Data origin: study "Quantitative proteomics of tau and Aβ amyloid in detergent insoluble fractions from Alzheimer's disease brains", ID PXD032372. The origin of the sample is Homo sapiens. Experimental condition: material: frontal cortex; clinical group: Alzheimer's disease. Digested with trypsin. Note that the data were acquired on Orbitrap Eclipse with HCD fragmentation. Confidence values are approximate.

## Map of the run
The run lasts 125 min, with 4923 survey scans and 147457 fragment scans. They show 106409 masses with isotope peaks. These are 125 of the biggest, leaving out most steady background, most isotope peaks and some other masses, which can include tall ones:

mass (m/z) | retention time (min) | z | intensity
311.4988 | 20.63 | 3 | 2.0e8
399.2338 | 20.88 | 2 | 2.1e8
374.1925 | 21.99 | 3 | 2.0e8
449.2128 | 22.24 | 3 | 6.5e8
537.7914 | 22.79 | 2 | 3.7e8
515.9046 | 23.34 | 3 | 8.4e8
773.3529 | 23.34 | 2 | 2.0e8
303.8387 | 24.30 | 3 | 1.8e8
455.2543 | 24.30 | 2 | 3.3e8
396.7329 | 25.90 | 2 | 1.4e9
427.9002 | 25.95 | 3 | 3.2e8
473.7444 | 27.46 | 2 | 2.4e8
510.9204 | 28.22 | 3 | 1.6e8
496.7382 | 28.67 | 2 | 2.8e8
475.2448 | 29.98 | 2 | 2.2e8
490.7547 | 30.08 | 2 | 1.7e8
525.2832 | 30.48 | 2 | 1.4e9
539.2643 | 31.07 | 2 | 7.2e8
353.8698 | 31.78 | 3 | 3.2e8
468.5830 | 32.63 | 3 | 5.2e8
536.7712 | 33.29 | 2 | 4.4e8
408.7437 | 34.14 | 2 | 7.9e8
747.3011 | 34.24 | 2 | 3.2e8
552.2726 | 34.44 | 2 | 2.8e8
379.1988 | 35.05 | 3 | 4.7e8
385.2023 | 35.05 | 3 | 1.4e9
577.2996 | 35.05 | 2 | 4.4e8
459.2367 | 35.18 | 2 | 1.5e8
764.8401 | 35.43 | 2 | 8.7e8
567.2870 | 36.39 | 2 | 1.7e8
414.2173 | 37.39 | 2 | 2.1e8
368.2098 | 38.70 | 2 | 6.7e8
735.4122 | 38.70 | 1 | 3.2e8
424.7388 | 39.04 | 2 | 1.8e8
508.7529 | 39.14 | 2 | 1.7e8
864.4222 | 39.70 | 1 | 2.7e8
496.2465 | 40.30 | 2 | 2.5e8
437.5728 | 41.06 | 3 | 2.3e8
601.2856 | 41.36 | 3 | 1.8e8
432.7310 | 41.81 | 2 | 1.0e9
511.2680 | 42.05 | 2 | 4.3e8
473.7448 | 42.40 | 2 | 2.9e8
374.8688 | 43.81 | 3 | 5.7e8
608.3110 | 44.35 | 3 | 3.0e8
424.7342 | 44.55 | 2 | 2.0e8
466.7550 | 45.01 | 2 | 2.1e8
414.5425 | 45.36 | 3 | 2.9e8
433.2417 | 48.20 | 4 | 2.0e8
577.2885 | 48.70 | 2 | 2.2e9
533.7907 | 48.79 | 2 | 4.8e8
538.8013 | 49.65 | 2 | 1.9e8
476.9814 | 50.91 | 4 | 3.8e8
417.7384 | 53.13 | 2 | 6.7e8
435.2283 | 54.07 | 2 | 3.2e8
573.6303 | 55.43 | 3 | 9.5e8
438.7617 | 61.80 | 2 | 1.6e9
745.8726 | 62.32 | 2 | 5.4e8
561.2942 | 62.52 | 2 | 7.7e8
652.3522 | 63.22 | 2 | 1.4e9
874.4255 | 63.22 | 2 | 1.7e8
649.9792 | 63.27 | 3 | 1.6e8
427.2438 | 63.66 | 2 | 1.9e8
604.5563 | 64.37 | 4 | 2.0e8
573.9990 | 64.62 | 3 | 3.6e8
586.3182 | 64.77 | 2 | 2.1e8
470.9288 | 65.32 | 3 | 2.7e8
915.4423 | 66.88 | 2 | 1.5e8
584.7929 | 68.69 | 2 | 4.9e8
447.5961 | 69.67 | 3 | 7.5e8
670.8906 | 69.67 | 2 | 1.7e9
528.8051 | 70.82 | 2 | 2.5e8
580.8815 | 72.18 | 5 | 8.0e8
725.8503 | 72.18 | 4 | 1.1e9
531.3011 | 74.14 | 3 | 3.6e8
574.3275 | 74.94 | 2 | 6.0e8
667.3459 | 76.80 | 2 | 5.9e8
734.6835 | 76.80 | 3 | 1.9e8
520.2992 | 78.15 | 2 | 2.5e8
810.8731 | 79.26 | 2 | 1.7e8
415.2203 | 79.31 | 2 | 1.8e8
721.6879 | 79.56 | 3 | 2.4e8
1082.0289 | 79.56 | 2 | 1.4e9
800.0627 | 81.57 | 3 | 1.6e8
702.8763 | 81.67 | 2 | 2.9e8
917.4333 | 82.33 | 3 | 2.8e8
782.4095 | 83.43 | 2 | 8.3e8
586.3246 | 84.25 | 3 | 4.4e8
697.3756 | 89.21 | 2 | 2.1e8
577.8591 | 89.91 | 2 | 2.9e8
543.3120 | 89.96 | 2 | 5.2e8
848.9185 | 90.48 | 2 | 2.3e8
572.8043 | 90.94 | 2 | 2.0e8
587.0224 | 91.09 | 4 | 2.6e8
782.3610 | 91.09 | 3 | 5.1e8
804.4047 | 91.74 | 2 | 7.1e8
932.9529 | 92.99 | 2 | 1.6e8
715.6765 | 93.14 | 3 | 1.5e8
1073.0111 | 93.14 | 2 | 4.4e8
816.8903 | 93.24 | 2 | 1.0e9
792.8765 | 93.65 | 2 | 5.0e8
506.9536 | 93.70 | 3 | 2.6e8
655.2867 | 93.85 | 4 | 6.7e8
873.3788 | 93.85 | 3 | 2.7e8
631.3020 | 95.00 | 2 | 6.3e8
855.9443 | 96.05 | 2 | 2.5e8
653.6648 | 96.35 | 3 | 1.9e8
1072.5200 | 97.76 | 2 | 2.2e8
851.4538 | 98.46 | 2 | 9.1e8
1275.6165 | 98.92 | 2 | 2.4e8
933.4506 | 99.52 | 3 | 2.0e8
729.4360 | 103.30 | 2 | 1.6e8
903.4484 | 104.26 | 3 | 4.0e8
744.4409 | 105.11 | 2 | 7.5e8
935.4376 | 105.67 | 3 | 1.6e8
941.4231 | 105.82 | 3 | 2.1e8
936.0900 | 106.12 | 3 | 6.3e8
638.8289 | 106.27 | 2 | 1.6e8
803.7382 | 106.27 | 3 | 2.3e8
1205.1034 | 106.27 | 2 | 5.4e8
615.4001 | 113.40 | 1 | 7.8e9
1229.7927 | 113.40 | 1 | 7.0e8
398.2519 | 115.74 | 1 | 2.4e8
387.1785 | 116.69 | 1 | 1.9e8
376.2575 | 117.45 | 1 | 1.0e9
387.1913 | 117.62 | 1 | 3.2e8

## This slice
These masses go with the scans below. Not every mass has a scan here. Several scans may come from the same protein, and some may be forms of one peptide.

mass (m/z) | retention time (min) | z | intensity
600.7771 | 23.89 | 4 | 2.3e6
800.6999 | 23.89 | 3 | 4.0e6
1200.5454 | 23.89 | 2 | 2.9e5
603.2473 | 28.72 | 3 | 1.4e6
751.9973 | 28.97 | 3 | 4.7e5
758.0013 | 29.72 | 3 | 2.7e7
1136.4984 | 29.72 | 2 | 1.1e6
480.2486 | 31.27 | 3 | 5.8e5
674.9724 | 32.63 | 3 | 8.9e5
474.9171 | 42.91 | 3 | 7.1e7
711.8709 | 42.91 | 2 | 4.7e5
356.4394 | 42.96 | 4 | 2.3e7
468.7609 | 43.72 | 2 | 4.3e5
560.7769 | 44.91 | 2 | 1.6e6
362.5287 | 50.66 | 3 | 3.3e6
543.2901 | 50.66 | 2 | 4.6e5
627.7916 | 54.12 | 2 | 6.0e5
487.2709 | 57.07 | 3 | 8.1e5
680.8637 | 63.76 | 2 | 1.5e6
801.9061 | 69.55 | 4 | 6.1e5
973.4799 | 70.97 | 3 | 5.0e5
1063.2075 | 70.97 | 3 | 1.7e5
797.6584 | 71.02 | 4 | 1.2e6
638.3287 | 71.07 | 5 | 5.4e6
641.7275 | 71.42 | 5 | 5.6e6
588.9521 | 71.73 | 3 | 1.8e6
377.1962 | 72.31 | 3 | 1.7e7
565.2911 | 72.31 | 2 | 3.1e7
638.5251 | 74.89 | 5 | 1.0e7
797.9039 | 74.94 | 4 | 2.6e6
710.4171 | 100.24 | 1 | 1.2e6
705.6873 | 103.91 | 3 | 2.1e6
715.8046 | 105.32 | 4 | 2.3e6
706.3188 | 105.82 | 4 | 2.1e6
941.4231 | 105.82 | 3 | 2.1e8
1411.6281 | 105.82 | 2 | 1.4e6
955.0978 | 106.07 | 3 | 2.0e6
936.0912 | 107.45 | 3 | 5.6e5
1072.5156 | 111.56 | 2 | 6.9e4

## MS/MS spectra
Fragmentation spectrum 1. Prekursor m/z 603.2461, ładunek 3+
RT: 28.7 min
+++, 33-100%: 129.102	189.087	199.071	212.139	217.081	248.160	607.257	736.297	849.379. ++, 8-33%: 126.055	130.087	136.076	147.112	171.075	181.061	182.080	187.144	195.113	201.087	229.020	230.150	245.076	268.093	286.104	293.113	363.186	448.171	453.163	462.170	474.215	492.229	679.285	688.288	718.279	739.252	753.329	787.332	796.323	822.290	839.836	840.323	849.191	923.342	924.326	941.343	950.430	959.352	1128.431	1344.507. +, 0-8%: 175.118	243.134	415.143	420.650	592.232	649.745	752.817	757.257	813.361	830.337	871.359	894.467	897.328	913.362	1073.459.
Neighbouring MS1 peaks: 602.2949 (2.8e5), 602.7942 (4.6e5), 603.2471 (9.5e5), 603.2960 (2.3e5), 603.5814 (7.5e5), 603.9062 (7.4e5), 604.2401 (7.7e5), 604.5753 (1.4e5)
Peak assignments: -
Rank 1: none found

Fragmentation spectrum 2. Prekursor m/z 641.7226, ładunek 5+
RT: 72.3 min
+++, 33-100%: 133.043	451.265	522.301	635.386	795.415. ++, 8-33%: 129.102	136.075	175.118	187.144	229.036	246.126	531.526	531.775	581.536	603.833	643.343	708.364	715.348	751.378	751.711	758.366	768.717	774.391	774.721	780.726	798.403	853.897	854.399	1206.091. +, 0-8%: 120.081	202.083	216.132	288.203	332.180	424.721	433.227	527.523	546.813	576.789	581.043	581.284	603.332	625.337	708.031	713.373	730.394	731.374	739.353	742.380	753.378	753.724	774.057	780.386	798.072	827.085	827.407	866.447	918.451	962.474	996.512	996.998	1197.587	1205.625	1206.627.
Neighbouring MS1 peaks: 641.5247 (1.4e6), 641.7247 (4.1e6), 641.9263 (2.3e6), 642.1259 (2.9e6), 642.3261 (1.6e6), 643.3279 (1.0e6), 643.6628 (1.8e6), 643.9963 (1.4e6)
Peak assignments:
ion	m/z
immonium C(cam)	133.043
immonium Y	136.075
y1	175.118
b2	202.083
internal-SK	216.132
y2	288.203
b6(2+)	332.180
b8-NH3(2+)	424.721
b8(2+)	433.227
y3	451.265
y4	522.301
b11(2+)	603.833
y5	635.386
b12-H2O(2+)	643.343
b19(3+)	708.364
b20(3+)	751.378
b20(3+) M+1	751.711
b21(3+)	780.386
y20(3+)	780.726
y6	795.415
y7	866.447
b11	1206.627
Rank 1: NSKPVHTTILN(deam)PHIHLM(ox)GDESAC(cam)IAYIR
Est. probability: 0.55
Lower-ranked matches: NSKPVHTTILN(deam)P(ox)HIHLMGDESAC(cam)IAYIR 0.05
The doubt is over which residue is modified.
Source protein: Calcium/calmodulin-dependent protein kinase type II subunit alpha (CAMK2A, Q9UQM7), if the peptide is right

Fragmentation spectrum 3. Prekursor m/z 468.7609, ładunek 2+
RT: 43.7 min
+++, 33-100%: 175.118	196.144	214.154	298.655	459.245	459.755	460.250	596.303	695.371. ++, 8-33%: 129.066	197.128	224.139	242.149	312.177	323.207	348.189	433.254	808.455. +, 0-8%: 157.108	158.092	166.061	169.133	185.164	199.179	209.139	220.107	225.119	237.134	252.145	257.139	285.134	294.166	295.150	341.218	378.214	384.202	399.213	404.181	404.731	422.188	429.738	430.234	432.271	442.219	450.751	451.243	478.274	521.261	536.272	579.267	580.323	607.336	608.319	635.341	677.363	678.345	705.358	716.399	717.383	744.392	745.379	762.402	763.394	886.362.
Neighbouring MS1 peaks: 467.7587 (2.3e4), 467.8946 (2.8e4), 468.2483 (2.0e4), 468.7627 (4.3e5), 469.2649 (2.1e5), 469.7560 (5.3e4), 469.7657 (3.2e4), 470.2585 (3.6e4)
Peak assignments:
ion	m/z
y1-H2O	157.108
y1-NH3	158.092
y1	175.118
internal-VH-CO	209.139
a2	214.154
b2-H2O	224.139
internal-VH	237.134
b2	242.149
internal-HF-CO	257.139
internal-HF	285.134
y2-H2O	294.166
y2-NH3	295.150
y4(2+)	298.655
y2	312.177
b3-H2O	323.207
b3	341.218
y5(2+)	348.189
internal-VHF	384.202
y6(2+)	404.731
y3-NH3	442.219
y3	459.245
precursor-H2O(2+)	459.755
precursor-NH3(2+)	460.250
b4	478.274
internal-VHFH	521.261
y4	596.303
b5-H2O	607.336
b5-NH3	608.319
y5-NH3	678.345
y5	695.371
b6-H2O	744.392
b6-NH3	745.379
b6	762.402
y6	808.455
Rank 1: QIVHFHR
Est. probability: 0.99
Source protein: Calcium/calmodulin-dependent protein kinase type II subunit alpha (CAMK2A, Q9UQM7)

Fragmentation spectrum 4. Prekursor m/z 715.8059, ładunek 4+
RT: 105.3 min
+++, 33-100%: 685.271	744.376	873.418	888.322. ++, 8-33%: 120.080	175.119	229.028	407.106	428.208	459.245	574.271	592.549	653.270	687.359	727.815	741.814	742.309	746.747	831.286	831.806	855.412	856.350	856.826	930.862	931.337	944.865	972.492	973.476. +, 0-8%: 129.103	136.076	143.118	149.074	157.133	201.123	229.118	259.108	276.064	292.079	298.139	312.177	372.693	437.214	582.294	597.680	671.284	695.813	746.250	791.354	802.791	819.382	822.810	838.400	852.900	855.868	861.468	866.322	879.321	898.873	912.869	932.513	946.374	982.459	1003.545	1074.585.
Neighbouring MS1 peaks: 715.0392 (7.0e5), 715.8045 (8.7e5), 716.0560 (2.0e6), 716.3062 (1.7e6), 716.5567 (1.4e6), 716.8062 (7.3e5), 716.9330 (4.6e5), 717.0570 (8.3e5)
Peak assignments:
ion	m/z
immonium F	120.080
y1	175.119
internal-VE-CO	201.123
internal-VE	229.118
internal-C(cam)D	276.064
b2	292.079
internal-PEA	298.139
y2	312.177
y6(2+)	372.693
b3	407.106
y7-H2O(2+)	428.208
y7(2+)	437.214
y3	459.245
y4	574.271
y5	687.359
y6	744.376
y7-H2O	855.412
y7	873.418
y8	972.492
y17-NH3(2+)	982.459
Rank 1: MC(cam)DP(ox)GMTAFEPEALGNLVEGLDFHR with a calcium ion in place of two protons (+37.947 Da); the site is not settled
Est. probability: 0.25
Lower-ranked matches: MC(cam)DPGM(ox)TAFEPEALGNLVEGLDFHR, carrying a calcium ion in place of two protons (+37.947 Da) at an undetermined site 0.10
The doubt is over which residue is modified.
Source protein: Calcium/calmodulin-dependent protein kinase type II subunit alpha (CAMK2A, Q9UQM7), if the peptide is right

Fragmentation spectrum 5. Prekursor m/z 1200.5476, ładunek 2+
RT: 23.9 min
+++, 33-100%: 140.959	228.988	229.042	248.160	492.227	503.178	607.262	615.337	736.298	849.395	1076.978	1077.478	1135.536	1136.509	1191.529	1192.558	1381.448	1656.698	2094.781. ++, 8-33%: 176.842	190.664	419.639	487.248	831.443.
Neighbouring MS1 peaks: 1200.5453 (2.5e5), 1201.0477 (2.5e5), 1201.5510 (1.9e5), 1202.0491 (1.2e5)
Peak assignments:
ion	m/z
y2	248.160
b5	487.248
y4	492.227
y5	607.262
b6	615.337
y6	736.298
y7	849.395
b20(2+)	1076.978
b20(2+) M+1	1077.478
y21(2+)	1136.509
precursor-H2O(2+)	1191.529
y15	1656.698
Rank 1: KSDGVKESSESTNTTIEDEDTK
Est. probability: 0.90
Source protein: Calcium/calmodulin-dependent protein kinase type II subunit alpha (CAMK2A, Q9UQM7)

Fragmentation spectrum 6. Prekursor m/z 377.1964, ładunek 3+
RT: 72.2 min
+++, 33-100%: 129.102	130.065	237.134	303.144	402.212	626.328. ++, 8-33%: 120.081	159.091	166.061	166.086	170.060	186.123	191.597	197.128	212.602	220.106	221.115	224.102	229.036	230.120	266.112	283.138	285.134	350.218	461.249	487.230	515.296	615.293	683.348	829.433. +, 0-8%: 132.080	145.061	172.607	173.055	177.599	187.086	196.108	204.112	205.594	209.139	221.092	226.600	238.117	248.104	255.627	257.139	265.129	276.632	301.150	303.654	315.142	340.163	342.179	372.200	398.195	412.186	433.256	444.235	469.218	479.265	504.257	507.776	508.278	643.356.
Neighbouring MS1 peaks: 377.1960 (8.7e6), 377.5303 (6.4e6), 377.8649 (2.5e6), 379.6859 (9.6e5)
Peak assignments:
ion	m/z
immonium F	120.081
a2	145.061
immonium W	159.091
y1	166.086
b2	173.055
internal-GK	186.123
internal-VH-CO	209.139
internal-VH	237.134
b3-H2O	283.138
y2-H2O	285.134
b3	301.150
y2	303.144
internal-WQ	315.142
internal-IVH	350.218
internal-GKW	372.200
y3	402.212
b4-H2O	469.218
y7(2+)	479.265
b4	487.230
y8(2+)	507.776
y8(2+) M+1	508.278
y4	515.296
b5	615.293
y5-NH3	626.328
y5	643.356
y6	829.433
Rank 1: DGKWQIVHF
Est. probability: 0.99
Source protein: Calcium/calmodulin-dependent protein kinase type II subunit alpha (CAMK2A, Q9UQM7)

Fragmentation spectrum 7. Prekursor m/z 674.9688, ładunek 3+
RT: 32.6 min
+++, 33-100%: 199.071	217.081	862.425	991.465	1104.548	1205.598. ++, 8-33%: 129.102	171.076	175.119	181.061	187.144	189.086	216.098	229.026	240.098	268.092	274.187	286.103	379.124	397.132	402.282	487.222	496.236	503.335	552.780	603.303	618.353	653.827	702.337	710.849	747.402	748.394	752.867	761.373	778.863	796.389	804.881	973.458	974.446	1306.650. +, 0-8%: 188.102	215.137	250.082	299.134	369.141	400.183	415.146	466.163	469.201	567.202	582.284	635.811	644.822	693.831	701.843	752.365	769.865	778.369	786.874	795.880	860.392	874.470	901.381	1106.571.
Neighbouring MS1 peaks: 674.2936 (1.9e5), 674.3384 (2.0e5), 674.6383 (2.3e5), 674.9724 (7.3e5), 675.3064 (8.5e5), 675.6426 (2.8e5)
Peak assignments:
ion	m/z
y1	175.119
internal-TI-CO	187.144
internal-TN-CO	188.102
a2	189.086
b2-H2O	199.071
internal-TI	215.137
internal-TN	216.098
b2	217.081
b3-H2O	268.092
y2	274.187
b3	286.103
b4-H2O	397.132
y3	402.282
b4	415.146
y8(2+)	496.236
y4	503.335
y9(2+)	552.780
y10(2+)	603.303
y5	618.353
y11-H2O(2+)	644.822
y11(2+)	653.827
y12-H2O(2+)	701.843
y12-NH3(2+)	702.337
y12(2+)	710.849
y6	747.402
y13-H2O(2+)	752.365
y13-NH3(2+)	752.867
y13(2+)	761.373
y14-H2O(2+)	795.880
y14-H2O(2+) M+1	796.389
y14(2+)	804.881
y15-H2O(2+)	860.392
y7	862.425
y8-H2O	973.458
y8-NH3	974.446
y8	991.465
y9	1104.548
y10	1205.598
y11	1306.650
Rank 1: ESS(-h2o)ESTNTTIEDEDTKVR
Est. probability: 0.35
Lower-ranked matches: ES(-h2o)SESTNTTIEDEDTKVR 0.15; ESSE(-h2o)STNTTIEDEDTKVR 0.15; E(-h2o)SSESTNTTIEDEDTKVR 0.10
The doubt is over which residue is modified.
Source protein: Calcium/calmodulin-dependent protein kinase type II subunit alpha (CAMK2A, Q9UQM7), if the peptide is right

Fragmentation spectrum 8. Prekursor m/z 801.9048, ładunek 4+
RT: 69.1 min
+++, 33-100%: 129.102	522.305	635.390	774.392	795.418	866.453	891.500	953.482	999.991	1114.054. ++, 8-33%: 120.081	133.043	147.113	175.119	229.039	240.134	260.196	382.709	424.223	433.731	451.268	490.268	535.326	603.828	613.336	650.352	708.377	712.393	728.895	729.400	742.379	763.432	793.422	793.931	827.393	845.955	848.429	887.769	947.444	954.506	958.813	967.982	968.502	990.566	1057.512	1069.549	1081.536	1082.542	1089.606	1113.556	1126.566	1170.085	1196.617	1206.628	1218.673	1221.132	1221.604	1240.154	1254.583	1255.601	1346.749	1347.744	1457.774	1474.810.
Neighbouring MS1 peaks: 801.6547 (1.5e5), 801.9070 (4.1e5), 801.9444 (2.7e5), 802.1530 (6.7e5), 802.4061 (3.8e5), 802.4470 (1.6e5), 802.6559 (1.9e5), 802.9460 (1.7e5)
Peak assignments:
ion	m/z
immonium C(cam)	133.043
y1	175.119
y7(2+)	433.731
y3	451.268
b9(2+)	490.268
y4	522.305
b11(2+)	603.828
y5	635.390
y6	795.418
b15(2+)	845.955
b8-H2O	848.429
b8	866.453
y8	953.482
y25(3+)	958.813
y17-CH4SO(2+)	967.982
y17(2+)	999.991
y9	1082.542
y19(2+)	1113.556
y19(2+) M+1	1114.054
b20(2+)	1126.566
b21(2+)	1170.085
b11	1206.628
y11	1254.583
Rank 1: N(deam)SKPVHTTILNPHIHLM(ox)GDESAC(cam)IAYIR
Est. probability: 0.60
Lower-ranked matches: NSKPVHTTILN(deam)PHIHLM(ox)GDESAC(cam)IAYIR 0.30
The doubt is over which residue is modified.
Source protein: Calcium/calmodulin-dependent protein kinase type II subunit alpha (CAMK2A, Q9UQM7)

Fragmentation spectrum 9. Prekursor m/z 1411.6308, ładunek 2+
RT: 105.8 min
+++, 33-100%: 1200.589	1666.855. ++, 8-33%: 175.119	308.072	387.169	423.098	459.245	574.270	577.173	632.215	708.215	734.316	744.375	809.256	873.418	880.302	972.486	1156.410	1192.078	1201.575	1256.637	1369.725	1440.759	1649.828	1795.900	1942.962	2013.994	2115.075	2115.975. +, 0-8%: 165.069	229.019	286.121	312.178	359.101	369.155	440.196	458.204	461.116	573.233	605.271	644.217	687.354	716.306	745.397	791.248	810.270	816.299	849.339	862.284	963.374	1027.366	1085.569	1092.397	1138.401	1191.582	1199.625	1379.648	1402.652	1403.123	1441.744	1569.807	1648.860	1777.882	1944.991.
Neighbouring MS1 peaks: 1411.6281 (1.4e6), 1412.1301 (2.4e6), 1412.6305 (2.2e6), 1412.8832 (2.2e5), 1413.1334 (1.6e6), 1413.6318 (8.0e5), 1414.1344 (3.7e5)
Peak assignments:
ion	m/z
y1	175.119
internal-PGM	286.121
b2	308.072
y2	312.178
b3-CH4SO	359.101
internal-PGMT	387.169
b3	423.098
internal-PGMTA	458.204
y3	459.245
y4	574.270
b5	577.173
internal-PGMTAF	605.271
b6-CH4SO	644.217
y5	687.354
b6	708.215
y6	744.375
b7-H2O	791.248
b7	809.256
b8-CH4SO	816.299
b8-H2O	862.284
y7	873.418
b8	880.302
b9-CH4SO	963.374
y8	972.486
b9	1027.366
y9	1085.569
b10-H2O	1138.401
b10	1156.410
y22-H2O(2+)	1191.582
y22-NH3(2+)	1192.078
y10	1199.625
y22(2+)	1200.589
y11	1256.637
y12	1369.725
precursor-NH3(2+)	1403.123
y13	1440.759
y14	1569.807
y15-H2O	1648.860
y15-NH3	1649.828
y15	1666.855
y16-H2O	1777.882
y16	1795.900
y17	1942.962
y18	2013.994
y19	2115.075
Rank 1: M(ox)C(cam)DPGMTAFEPEALGNLVEGLDFHR
Est. probability: 0.99
Source protein: Calcium/calmodulin-dependent protein kinase type II subunit alpha (CAMK2A, Q9UQM7)

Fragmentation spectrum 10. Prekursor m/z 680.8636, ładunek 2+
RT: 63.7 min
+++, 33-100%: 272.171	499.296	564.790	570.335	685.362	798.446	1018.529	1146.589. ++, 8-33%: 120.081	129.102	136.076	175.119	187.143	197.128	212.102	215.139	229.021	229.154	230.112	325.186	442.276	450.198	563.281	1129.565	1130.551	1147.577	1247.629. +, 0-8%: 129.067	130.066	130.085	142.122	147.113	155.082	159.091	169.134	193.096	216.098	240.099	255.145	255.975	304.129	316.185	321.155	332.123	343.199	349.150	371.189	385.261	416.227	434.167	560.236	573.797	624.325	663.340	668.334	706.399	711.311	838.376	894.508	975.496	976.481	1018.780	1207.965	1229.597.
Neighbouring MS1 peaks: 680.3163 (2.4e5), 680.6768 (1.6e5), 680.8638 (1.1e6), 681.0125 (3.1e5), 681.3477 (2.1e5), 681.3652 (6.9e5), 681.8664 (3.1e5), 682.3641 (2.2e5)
Peak assignments: -
Rank 1: no reliable match

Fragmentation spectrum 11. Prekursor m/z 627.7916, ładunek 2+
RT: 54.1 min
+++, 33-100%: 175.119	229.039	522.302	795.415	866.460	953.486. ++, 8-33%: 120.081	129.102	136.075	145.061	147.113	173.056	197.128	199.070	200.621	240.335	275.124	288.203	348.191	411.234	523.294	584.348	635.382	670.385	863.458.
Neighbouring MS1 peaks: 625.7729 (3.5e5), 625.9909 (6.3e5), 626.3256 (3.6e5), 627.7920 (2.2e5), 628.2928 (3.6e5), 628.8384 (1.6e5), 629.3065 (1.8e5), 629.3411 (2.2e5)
Peak assignments:
ion	m/z
immonium Y	136.075
a2	145.061
b2	173.056
y1	175.119
y2	288.203
internal-IAY	348.191
y4	522.302
y5	635.382
y6	795.415
y7	866.460
y8	953.486
Rank 1: GDESAC(cam)IAYIR
Est. probability: 0.99
Source protein: Calcium/calmodulin-dependent protein kinase type II subunit alpha (CAMK2A, Q9UQM7)

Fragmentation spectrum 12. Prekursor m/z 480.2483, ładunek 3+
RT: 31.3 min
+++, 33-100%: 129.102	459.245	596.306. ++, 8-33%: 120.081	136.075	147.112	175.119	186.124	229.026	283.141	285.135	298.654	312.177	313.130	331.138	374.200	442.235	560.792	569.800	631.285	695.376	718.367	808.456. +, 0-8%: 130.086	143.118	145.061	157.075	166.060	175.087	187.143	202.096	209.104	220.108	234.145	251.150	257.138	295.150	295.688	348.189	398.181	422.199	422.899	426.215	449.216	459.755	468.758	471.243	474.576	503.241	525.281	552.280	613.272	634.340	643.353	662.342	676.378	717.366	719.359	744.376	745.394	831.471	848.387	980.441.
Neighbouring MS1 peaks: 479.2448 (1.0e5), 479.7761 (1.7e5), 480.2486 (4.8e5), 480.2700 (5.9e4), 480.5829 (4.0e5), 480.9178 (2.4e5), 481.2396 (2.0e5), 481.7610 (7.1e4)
Compared with scan 3, this peptide measures about 502.22 Da heavier. Shared peaks include that scan's y1, y2, y3, y4, y4(2+), y5, y5(2+) and y6. Moved by the same mass: that scan's b2 to 744.376 (b6 here).
Peak assignments:
ion	m/z
immonium F	120.081
a2	145.061
y1	175.119
b3-H2O	283.141
y2-NH3	295.150
y4(2+)	298.654
y2	312.177
y5(2+)	348.189
y9(3+)	422.899
y3	459.245
y7(2+)	468.758
precursor-NH3(3+)	474.576
y8(2+)	569.800
y4	596.306
b5-H2O	613.272
b5	631.285
y5	695.376
b6	744.376
y6	808.456
Rank 1: DGKW(ox)QIVHFHR
Est. probability: 0.90
Source protein: Calcium/calmodulin-dependent protein kinase type II subunit alpha (CAMK2A, Q9UQM7)

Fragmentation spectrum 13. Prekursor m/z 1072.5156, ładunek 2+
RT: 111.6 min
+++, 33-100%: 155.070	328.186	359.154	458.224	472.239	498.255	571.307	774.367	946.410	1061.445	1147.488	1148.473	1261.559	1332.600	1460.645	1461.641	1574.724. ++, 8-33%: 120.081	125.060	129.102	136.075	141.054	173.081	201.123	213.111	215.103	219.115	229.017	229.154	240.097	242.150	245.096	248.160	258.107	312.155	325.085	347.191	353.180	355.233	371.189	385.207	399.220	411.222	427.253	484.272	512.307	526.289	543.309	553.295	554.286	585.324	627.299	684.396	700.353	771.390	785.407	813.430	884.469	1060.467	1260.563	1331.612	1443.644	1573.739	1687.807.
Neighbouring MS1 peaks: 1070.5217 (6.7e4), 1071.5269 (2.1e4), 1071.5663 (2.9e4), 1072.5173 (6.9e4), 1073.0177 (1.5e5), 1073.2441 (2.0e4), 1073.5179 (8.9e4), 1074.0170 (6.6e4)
Peak assignments:
ion	m/z
immonium F	120.081
y1-H2O	129.102
immonium Y	136.075
b2	201.123
y2	248.160
b3-H2O	312.155
internal-EQL-H2O	353.180
internal-QLI	355.233
internal-TEQ	359.154
internal-EQL	371.189
y3	411.222
internal-LIEA	427.253
b4	458.224
internal-TEQL	472.239
internal-EQLI	484.272
y4	498.255
a5	543.309
b5-H2O	553.295
b5-NH3	554.286
b5	571.307
y5	627.299
b6	684.396
y6	774.367
b7	813.430
b8	884.469
y8	946.410
y9	1060.467
y10	1147.488
y11	1260.563
y12	1331.612
y13	1460.645
y14	1573.739
Rank 1: VTEQLIEAISNGDFESYTK
Est. probability: 0.90
Source protein: Calcium/calmodulin-dependent protein kinase type II subunit alpha (CAMK2A, Q9UQM7)

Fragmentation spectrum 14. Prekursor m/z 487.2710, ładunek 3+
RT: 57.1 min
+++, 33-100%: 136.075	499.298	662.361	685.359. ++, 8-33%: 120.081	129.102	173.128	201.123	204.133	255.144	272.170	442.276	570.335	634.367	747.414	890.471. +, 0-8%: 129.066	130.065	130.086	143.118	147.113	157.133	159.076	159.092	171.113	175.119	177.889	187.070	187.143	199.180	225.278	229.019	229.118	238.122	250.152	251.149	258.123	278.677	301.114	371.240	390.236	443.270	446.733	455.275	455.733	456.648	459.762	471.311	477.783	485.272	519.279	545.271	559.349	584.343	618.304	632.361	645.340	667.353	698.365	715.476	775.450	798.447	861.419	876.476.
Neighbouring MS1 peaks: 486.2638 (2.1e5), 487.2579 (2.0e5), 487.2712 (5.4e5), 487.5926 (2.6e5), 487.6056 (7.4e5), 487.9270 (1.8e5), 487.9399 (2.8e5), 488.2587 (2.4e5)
Peak assignments:
ion	m/z
internal-AG	129.066
immonium Y	136.075
internal-GI-CO	143.118
internal-DA-CO	159.076
internal-GI	171.113
y1	175.119
internal-DA	187.070
internal-LD-CO	201.123
internal-LD	229.118
b4(2+)	250.152
y2-NH3	255.144
y2	272.170
internal-DAGG	301.114
b3	371.240
y4	442.276
b4	499.298
y6	570.335
a5	634.367
b5-NH3	645.340
b5	662.361
y7-H2O	667.353
y7	685.359
b6	775.450
y8	798.447
b7	890.471
Rank 1: RITQYLDAGGIPR
Est. probability: 0.99
Source protein: Calcium/calmodulin-dependent protein kinase type II subunit alpha (CAMK2A, Q9UQM7)

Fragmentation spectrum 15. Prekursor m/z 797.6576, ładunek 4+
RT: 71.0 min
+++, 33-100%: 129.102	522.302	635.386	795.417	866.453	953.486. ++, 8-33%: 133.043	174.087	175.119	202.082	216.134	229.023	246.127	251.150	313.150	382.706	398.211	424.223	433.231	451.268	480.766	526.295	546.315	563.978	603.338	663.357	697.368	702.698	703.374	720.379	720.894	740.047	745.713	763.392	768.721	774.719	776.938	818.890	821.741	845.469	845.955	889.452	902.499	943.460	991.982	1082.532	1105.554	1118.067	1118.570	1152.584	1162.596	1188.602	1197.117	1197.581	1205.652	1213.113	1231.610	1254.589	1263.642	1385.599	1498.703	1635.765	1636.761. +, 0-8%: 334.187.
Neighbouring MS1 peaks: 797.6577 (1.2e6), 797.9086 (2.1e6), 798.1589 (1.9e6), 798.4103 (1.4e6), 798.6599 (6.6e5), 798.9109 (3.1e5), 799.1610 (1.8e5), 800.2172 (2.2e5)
Against scan 11, the neutral mass is about 1933.03 Da heavier. Recurring here: scan 11's y1, y4, y5, y6, y7 and y8.
Peak assignments:
ion	m/z
immonium C(cam)	133.043
a2	174.087
y1	175.119
b2	202.082
internal-SK	216.134
internal-HI	251.150
b3-NH3	313.150
internal-PVH	334.187
b7(2+)	382.706
y6(2+)	398.211
b8-H2O(2+)	424.223
b8(2+)	433.231
y3	451.268
b9-H2O(2+)	480.766
y4	522.302
b5	526.295
b10(2+)	546.315
b15(3+)	563.978
b11(2+)	603.338
y5	635.386
b6	663.357
b19(3+)	702.698
b13(2+)	720.379
b20(3+)	745.713
b21(3+)	774.719
b14(2+)	776.938
y6	795.417
b15(2+)	845.469
y7	866.453
b24(3+)	889.452
y16(2+)	943.460
y8	953.486
y17(2+)	991.982
y9	1082.532
y19(2+)	1105.554
b20(2+)	1118.067
b20(2+) M+1	1118.570
b21-H2O(2+)	1152.584
b22-NH3(2+)	1188.602
b22(2+)	1197.117
b11	1205.652
y11	1254.589
y12	1385.599
y13	1498.703
y14	1635.765
y14 M+1	1636.761
Rank 1: NSKPVHTTILNPHIHLMGDESAC(cam)IAYIR
Est. probability: 0.99
Source protein: Calcium/calmodulin-dependent protein kinase type II subunit alpha (CAMK2A, Q9UQM7)

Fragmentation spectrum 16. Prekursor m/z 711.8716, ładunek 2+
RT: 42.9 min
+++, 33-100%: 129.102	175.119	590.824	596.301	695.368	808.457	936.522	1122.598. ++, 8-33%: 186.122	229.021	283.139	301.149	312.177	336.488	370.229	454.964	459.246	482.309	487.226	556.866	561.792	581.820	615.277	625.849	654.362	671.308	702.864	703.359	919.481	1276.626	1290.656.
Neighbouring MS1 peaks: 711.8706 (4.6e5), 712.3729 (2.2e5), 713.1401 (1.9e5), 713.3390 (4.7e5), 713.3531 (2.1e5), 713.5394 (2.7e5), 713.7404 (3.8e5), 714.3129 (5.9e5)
Compared with scan 12, this peptide measures about 15.99 Da lighter. Recurring here: scan 12's y1, y2, y3, y4, y5 and y6. Shifted by that mass, divided by the ion's charge: that scan's b5 to 615.277, y8(2+) to 561.792.
Peak assignments:
ion	m/z
y1	175.119
internal-GK	186.122
b3-H2O	283.139
b3	301.149
y2	312.177
y3	459.246
b4	487.226
y8(2+)	561.792
y4	596.301
b5	615.277
y9(2+)	625.849
y10(2+)	654.362
y5	695.368
precursor-H2O(2+)	702.864
precursor-NH3(2+)	703.359
y6	808.457
y7-NH3	919.481
y7	936.522
y8	1122.598
Rank 1: DGKWQIVHFHR
Est. probability: 0.99
Source protein: Calcium/calmodulin-dependent protein kinase type II subunit alpha (CAMK2A, Q9UQM7)

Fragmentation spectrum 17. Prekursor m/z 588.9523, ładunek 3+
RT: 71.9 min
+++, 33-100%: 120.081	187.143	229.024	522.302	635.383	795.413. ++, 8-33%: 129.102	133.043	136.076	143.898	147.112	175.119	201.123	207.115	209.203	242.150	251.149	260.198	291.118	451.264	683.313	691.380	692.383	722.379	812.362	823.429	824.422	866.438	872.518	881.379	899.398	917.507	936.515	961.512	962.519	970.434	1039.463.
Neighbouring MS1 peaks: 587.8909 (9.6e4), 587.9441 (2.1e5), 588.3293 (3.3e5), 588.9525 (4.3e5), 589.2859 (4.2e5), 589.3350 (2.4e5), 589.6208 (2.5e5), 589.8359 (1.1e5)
Compared with scan 11, this peptide measures about 510.27 Da heavier. Shared peaks include scan 11's y1, y4, y5 and y6. Moved by the same mass: that scan's b2 to 683.313 (b6 here).
Peak assignments:
ion	m/z
immonium C(cam)	133.043
immonium Y	136.076
y1	175.119
b2	251.149
y3	451.264
y4	522.302
y5	635.383
b6	683.313
y6	795.413
b7	812.362
b8-H2O	881.379
b8	899.398
b9	970.434
Rank 1: IHLM(ox)GDESAC(cam)IAYIR
Est. probability: 0.99
Source protein: Calcium/calmodulin-dependent protein kinase type II subunit alpha (CAMK2A, Q9UQM7)

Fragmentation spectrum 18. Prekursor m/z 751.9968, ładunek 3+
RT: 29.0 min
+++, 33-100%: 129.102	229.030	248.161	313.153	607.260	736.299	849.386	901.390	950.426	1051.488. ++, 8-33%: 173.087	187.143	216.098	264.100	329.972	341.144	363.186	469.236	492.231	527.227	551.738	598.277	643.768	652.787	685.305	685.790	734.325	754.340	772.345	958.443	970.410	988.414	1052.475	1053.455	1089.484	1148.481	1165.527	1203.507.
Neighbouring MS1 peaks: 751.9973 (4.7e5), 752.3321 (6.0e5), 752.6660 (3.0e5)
Peak assignments:
ion	m/z
y1-H2O	129.102
internal-TN	216.098
y2	248.161
a4	313.153
b4	341.144
y3	363.186
b5	469.236
y4	492.231
b6	598.277
y5	607.260
b13-H2O(2+)	643.768
b13(2+)	652.787
b7	685.305
y6	736.299
b8-H2O	754.340
b8	772.345
y7	849.386
b9	901.390
y8	950.426
b10-H2O	970.410
b10	988.414
y9	1051.488
b11	1089.484
y10-NH3	1148.481
y10	1165.527
b12	1203.507
Rank 1: SD(-h2o)GVKESSESTNTTIEDEDTK
Est. probability: 0.45
Lower-ranked matches: S(-h2o)DGVKESSESTNTTIEDEDTK 0.30
The doubt is over which residue is modified.
Source protein: Calcium/calmodulin-dependent protein kinase type II subunit alpha (CAMK2A, Q9UQM7), if the peptide is right

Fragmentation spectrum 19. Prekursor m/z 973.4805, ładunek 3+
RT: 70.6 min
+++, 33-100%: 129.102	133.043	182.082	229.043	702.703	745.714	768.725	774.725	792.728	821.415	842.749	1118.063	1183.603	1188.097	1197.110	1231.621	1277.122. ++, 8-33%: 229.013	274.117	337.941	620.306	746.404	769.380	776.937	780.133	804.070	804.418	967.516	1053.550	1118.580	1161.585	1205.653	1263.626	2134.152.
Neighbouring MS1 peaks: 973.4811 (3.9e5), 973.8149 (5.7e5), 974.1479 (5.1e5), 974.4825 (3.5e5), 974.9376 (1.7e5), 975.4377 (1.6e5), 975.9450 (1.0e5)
Relative to scan 15, this peptide measures about 269.18 Da lighter. Shared peaks include scan 15's b11, b14(2+), b20(2+) and b22(2+). Moved by the same mass: that scan's y3 to 182.082 (y1 here).
Peak assignments:
ion	m/z
immonium C(cam)	133.043
y1	182.082
b7-H2O	746.404
b14(2+)	776.937
b17(2+)	967.516
b19(2+)	1053.550
b20(2+)	1118.063
b21(2+)	1161.585
b22-H2O(2+)	1188.097
b22(2+)	1197.110
b11	1205.653
b23(2+)	1277.122
Rank 1: NSKPVHTTILNPHIHLMGDESAC(cam)IAY
Est. probability: 0.90
Source protein: Calcium/calmodulin-dependent protein kinase type II subunit alpha (CAMK2A, Q9UQM7)

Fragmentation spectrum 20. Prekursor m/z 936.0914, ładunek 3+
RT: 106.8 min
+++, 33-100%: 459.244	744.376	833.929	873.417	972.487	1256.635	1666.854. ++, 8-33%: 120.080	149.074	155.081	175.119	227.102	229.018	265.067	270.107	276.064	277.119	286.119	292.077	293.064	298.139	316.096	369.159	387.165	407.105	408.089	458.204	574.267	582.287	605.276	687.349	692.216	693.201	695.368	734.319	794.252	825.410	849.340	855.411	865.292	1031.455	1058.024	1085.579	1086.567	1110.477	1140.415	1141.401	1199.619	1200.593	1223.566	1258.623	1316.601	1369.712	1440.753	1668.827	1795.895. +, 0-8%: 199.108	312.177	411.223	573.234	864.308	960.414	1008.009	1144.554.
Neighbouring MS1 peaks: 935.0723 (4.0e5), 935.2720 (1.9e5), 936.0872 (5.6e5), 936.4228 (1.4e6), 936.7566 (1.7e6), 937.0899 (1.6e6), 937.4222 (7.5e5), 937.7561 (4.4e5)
Relative to scan 9, this peptide measures about 15.99 Da lighter. Shared peaks include that scan's y9, y10, y11, y12, y13, y15, y16 and y22(2+). Shifted by that mass: scan 9's b2 to 292.077, b3 to 407.105, b6 to 692.216, b8 to 864.308, b10 to 1140.415.
Peak assignments:
ion	m/z
immonium F	120.080
internal-PG	155.081
y1	175.119
internal-EP-CO	199.108
internal-EP	227.102
internal-DPG	270.107
internal-C(cam)D	276.064
internal-FE	277.119
internal-PGM	286.119
b2	292.077
internal-PEA	298.139
y2	312.177
b3	407.105
internal-PEAL	411.223
internal-PGMTA	458.204
y3	459.244
y4	574.267
internal-PEALGN	582.287
internal-PGMTAF	605.276
y5	687.349
b6	692.216
y6	744.376
y15-NH3(2+)	825.410
y15(2+)	833.929
y7-H2O	855.411
b8	864.308
y7	873.417
y8	972.487
y19(2+)	1058.024
y9	1085.579
b10	1140.415
y10	1199.619
y22(2+)	1200.593
y11	1256.635
y12	1369.712
y13	1440.753
y15	1666.854
y16	1795.895
Rank 1: MC(cam)DPGMTAFEPEALGNLVEGLDFHR
Est. probability: 0.99
Source protein: Calcium/calmodulin-dependent protein kinase type II subunit alpha (CAMK2A, Q9UQM7)

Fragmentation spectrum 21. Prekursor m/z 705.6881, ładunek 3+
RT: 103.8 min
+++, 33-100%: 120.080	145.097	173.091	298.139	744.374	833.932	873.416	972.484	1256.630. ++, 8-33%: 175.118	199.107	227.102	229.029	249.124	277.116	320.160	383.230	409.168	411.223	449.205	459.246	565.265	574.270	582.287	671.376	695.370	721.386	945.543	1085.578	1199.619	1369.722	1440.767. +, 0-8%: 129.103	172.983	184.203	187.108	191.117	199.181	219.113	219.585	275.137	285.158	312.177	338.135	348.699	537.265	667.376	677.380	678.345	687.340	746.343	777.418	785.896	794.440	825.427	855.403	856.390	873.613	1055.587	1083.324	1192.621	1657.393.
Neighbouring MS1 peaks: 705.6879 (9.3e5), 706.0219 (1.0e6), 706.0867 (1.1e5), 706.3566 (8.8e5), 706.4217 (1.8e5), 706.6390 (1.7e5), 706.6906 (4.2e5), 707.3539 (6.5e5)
Against scan 20, this peptide measures about 691.21 Da lighter. The peaks in common include scan 20's y7, y8, y9, y10, y11, y12, y13 and y15(2+). Moved by the same mass: that scan's b10 to 449.205 (b4 here).
Peak assignments:
ion	m/z
immonium F	120.080
a2	145.097
b2	173.091
y1	175.118
internal-AF-CO	191.117
internal-EP-CO	199.107
internal-AF	219.113
internal-EP	227.102
internal-FE-CO	249.124
internal-FE	277.116
internal-LGN	285.158
internal-PEA	298.139
y2	312.177
b3	320.160
internal-PEAL	411.223
b4	449.205
y3	459.246
y4	574.270
internal-PEALGN	582.287
y6	744.374
b7	746.343
y15-NH3(2+)	825.427
y15(2+)	833.932
y7-H2O	855.403
y7-NH3	856.390
y7	873.416
y8	972.484
y9	1085.578
y10	1199.619
y11	1256.630
y12	1369.722
y13	1440.767
Rank 1: TAFEPEALGNLVEGLDFHR
Est. probability: 0.99
Source protein: Calcium/calmodulin-dependent protein kinase type II subunit alpha (CAMK2A, Q9UQM7)

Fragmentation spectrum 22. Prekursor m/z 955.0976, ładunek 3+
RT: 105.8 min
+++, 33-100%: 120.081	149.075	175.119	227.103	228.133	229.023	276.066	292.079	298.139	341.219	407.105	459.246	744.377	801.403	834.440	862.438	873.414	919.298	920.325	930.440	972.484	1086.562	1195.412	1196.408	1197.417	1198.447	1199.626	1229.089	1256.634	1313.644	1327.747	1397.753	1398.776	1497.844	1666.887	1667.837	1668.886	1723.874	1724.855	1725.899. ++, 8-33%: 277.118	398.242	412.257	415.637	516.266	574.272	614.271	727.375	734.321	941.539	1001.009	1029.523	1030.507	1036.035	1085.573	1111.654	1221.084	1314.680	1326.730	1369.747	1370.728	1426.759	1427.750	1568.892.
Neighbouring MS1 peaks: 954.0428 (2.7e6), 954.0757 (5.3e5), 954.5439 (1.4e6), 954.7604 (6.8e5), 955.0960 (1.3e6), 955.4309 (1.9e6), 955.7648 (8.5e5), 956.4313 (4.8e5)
Compared with scan 20, the neutral mass is about 57.02 Da heavier. Shared peaks include scan 20's y3, y4, y6, y7, y8, y9, y10 and y11. Shifted by that mass, divided by the ion's charge: scan 20's y15 to 1723.874, y15(2+) to 862.438, y22(2+) to 1229.089.
Peak assignments:
ion	m/z
immonium F	120.081
y1	175.119
b2	292.079
internal-LGNL	398.242
b3	407.105
y3	459.246
y4	574.272
y6	744.377
y15(2+)	862.438
y7	873.414
y8	972.484
y9	1085.573
y10	1199.626
y22(2+)	1229.089
y11	1256.634
y15	1723.874
Rank 1: MC(cam)DPGMTAFEPE(cam)ALGNLVEGLDFHR
Est. probability: 0.55
Lower-ranked matches: MC(cam)DPGMTAFEPEALGNLVE(cam)GLDFHR 0.05
The doubt is over which residue is modified.
Source protein: Calcium/calmodulin-dependent protein kinase type II subunit alpha (CAMK2A, Q9UQM7), if the peptide is right

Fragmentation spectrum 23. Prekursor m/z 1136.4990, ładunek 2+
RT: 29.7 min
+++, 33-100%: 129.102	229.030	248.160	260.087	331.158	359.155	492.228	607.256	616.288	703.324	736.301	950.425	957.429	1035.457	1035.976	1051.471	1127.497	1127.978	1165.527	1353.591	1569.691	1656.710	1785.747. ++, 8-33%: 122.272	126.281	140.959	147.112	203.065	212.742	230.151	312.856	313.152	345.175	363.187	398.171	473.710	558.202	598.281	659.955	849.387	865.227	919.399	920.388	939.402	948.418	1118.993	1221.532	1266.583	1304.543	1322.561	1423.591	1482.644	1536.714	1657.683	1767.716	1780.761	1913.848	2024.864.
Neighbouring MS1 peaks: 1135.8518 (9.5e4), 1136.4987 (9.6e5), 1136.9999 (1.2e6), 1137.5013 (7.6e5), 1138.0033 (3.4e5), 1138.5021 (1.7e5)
Compared with scan 5, this peptide measures about 128.10 Da lighter. Recurring here: that scan's y2, y4, y5, y6, y7 and y15. Shifted by that mass: that scan's b5 to 359.155 (b4 here).
Peak assignments:
ion	m/z
y1-H2O	129.102
y1	147.112
b2	203.065
y2-H2O	230.151
y2	248.160
b3	260.087
a4	331.158
y3-H2O	345.175
b4	359.155
y3	363.187
y4	492.228
b6-H2O	598.281
y5	607.256
b6	616.288
b7	703.324
y6	736.301
y7	849.387
b9	919.399
y17-H2O(2+)	948.418
y8	950.425
y17(2+)	957.429
y19(2+)	1035.457
y9	1051.471
precursor-H2O(2+)	1127.497
precursor-NH3(2+)	1127.978
y10	1165.527
b12	1221.532
y11	1266.583
b13-H2O	1304.543
b13	1322.561
y12	1353.591
b14	1423.591
y13	1482.644
b15	1536.714
y14	1569.691
y15	1656.710
y16-H2O	1767.716
b17	1780.761
y16	1785.747
y17	1913.848
b19	2024.864
Rank 1: SDGVKESSESTNTTIEDEDTK
Est. probability: 0.99
Source protein: Calcium/calmodulin-dependent protein kinase type II subunit alpha (CAMK2A, Q9UQM7)

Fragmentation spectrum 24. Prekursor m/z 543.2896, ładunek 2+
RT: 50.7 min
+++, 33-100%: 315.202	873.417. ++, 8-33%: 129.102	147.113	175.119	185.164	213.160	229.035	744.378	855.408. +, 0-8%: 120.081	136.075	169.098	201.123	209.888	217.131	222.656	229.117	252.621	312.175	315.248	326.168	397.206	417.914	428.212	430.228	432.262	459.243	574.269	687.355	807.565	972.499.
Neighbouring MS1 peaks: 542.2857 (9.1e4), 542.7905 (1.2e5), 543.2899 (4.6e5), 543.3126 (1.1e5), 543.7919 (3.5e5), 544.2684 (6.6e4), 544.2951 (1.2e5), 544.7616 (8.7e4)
Relative to scan 21, this peptide measures about 1029.48 Da lighter. Shared peaks include scan 21's y1, y2, y3, y4, y6, y7 and y8.
Peak assignments:
ion	m/z
immonium F	120.081
y1	175.119
a2	185.164
internal-VE-CO	201.123
b2	213.160
internal-VE	229.117
y2	312.175
y7-H2O(2+)	428.212
y3	459.243
y4	574.269
y5	687.355
y6	744.378
y7-H2O	855.408
y7	873.417
y8	972.499
Rank 1: LVEGLDFHR
Est. probability: 0.99
Source protein: Calcium/calmodulin-dependent protein kinase type II subunit alpha (CAMK2A, Q9UQM7)

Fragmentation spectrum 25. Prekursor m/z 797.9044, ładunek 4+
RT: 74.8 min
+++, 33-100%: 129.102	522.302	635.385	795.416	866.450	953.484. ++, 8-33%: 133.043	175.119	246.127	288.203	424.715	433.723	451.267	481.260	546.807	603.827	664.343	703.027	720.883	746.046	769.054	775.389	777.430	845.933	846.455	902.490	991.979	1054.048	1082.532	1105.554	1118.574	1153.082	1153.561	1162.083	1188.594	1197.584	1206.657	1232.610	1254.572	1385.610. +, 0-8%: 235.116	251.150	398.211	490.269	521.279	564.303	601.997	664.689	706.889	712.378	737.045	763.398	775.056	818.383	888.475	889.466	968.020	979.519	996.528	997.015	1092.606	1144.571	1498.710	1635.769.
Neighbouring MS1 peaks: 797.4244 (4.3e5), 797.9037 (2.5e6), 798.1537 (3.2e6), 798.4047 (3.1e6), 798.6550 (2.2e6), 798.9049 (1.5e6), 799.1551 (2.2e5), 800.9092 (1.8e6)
Relative to scan 15, this peptide measures about 0.99 Da heavier. The peaks in common include that scan's y8, y9, y11, y12, y13, y14, y17(2+) and y19(2+). Moved by the same mass, divided by the ion's charge: scan 15's b6 to 664.343, b8(2+) to 433.723, b10(2+) to 546.807, b11 to 1206.657, b11(2+) to 603.827.
Peak assignments:
ion	m/z
immonium C(cam)	133.043
y1	175.119
internal-HI	251.150
y2	288.203
y6(2+)	398.211
b8-H2O(2+)	424.715
b8(2+)	433.723
y3	451.267
b9-H2O(2+)	481.260
b9(2+)	490.269
y4	522.302
b10(2+)	546.807
b15(3+)	564.303
b16(3+)	601.997
b11(2+)	603.827
y5	635.385
b6	664.343
b18(3+)	664.689
b19(3+)	703.027
b13-NH3(2+)	712.378
b13(2+)	720.883
b20(3+)	746.046
b21(3+)	775.056
b21(3+) M+1	775.389
b14(2+)	777.430
y6	795.416
y14(2+)	818.383
b8	866.450
b16(2+)	902.490
y8	953.484
b17(2+)	968.020
b9	979.519
y17(2+)	991.979
b18(2+)	996.528
b19(2+)	1054.048
y9	1082.532
b10	1092.606
y19(2+)	1105.554
b20(2+)	1118.574
b21-H2O(2+)	1153.082
b21-NH3(2+)	1153.561
b21(2+)	1162.083
b22-H2O(2+)	1188.594
b22(2+)	1197.584
b11	1206.657
y11	1254.572
y12	1385.610
y13	1498.710
y14	1635.769
Rank 1: N(deam)SKPVHTTILNPHIHLMGDESAC(cam)IAYIR
Est. probability: 0.90
Source protein: Calcium/calmodulin-dependent protein kinase type II subunit alpha (CAMK2A, Q9UQM7)

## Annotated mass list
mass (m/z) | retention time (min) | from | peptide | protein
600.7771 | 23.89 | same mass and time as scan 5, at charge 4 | KSDGVKESSESTNTTIEDEDTK | CAMK2A
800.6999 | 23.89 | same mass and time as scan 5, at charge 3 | KSDGVKESSESTNTTIEDEDTK | CAMK2A
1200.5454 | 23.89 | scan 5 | KSDGVKESSESTNTTIEDEDTK | CAMK2A
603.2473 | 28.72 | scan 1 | unknown | -
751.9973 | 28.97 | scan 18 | SD(-h2o)GVKESSESTNTTIEDEDTK (only a guess) | CAMK2A, if the peptide is right
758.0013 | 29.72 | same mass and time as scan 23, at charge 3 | SDGVKESSESTNTTIEDEDTK | CAMK2A
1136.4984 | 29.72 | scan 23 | SDGVKESSESTNTTIEDEDTK | CAMK2A
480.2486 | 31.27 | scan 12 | DGKW(ox)QIVHFHR | CAMK2A
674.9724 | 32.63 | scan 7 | ESS(-h2o)ESTNTTIEDEDTKVR (only a guess) | CAMK2A, if the peptide is right
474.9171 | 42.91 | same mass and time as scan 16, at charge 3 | DGKWQIVHFHR | CAMK2A
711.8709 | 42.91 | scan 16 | DGKWQIVHFHR | CAMK2A
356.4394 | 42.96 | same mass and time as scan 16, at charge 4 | DGKWQIVHFHR | CAMK2A
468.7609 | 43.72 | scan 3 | QIVHFHR | CAMK2A
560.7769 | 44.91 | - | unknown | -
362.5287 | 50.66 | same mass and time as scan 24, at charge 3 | LVEGLDFHR | CAMK2A
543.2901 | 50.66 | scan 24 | LVEGLDFHR | CAMK2A
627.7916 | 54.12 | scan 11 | GDESAC(cam)IAYIR | CAMK2A
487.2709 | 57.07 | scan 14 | RITQYLDAGGIPR | CAMK2A
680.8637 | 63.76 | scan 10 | unknown | -
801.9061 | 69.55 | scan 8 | N(deam)SKPVHTTILNPHIHLM(ox)GDESAC(cam)IAYIR (site uncertain) | CAMK2A
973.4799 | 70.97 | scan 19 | NSKPVHTTILNPHIHLMGDESAC(cam)IAY | CAMK2A
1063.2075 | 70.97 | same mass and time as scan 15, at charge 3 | NSKPVHTTILNPHIHLMGDESAC(cam)IAYIR | CAMK2A
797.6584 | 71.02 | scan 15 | NSKPVHTTILNPHIHLMGDESAC(cam)IAYIR | CAMK2A
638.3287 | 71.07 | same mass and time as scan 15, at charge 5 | NSKPVHTTILNPHIHLMGDESAC(cam)IAYIR | CAMK2A
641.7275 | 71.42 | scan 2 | NSKPVHTTILN(deam)PHIHLM(ox)GDESAC(cam)IAYIR (uncertain) | CAMK2A, if the peptide is right
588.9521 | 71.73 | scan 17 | IHLM(ox)GDESAC(cam)IAYIR | CAMK2A
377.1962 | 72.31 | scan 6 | DGKWQIVHF | CAMK2A
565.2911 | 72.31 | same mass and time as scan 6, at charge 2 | DGKWQIVHF | CAMK2A
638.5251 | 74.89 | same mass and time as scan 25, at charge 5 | N(deam)SKPVHTTILNPHIHLMGDESAC(cam)IAYIR | CAMK2A
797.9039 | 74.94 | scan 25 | N(deam)SKPVHTTILNPHIHLMGDESAC(cam)IAYIR | CAMK2A
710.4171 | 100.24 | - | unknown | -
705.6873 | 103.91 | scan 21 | TAFEPEALGNLVEGLDFHR | CAMK2A
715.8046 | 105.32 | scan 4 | MC(cam)DP(ox)GMTAFEPEALGNLVEGLDFHR and a calcium ion in place of two protons (+37.947 Da), position not fixed by the fragments (only a guess) | CAMK2A, if the peptide is right
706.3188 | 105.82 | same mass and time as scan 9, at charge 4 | M(ox)C(cam)DPGMTAFEPEALGNLVEGLDFHR | CAMK2A
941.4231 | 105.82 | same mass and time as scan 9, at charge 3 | M(ox)C(cam)DPGMTAFEPEALGNLVEGLDFHR | CAMK2A
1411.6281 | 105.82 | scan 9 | M(ox)C(cam)DPGMTAFEPEALGNLVEGLDFHR | CAMK2A
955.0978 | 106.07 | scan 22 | MC(cam)DPGMTAFEPE(cam)ALGNLVEGLDFHR (uncertain) | CAMK2A, if the peptide is right
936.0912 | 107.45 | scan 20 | MC(cam)DPGMTAFEPEALGNLVEGLDFHR | CAMK2A
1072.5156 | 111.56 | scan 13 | VTEQLIEAISNGDFESYTK | CAMK2A

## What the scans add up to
- Scans 3, 5, 6, 8, 9, 11, 12, 13, 14, 15, 16, 17, 19, 20, 21, 23, 24 and 25: 14 peptides of Calcium/calmodulin-dependent protein kinase type II subunit alpha (CAMK2A, Q9UQM7). These scans cover residues 323-344, 353-396, 406-445 and 459-469 of its 478 residues. Scans 2, 4, 7, 18 and 22 may belong here too.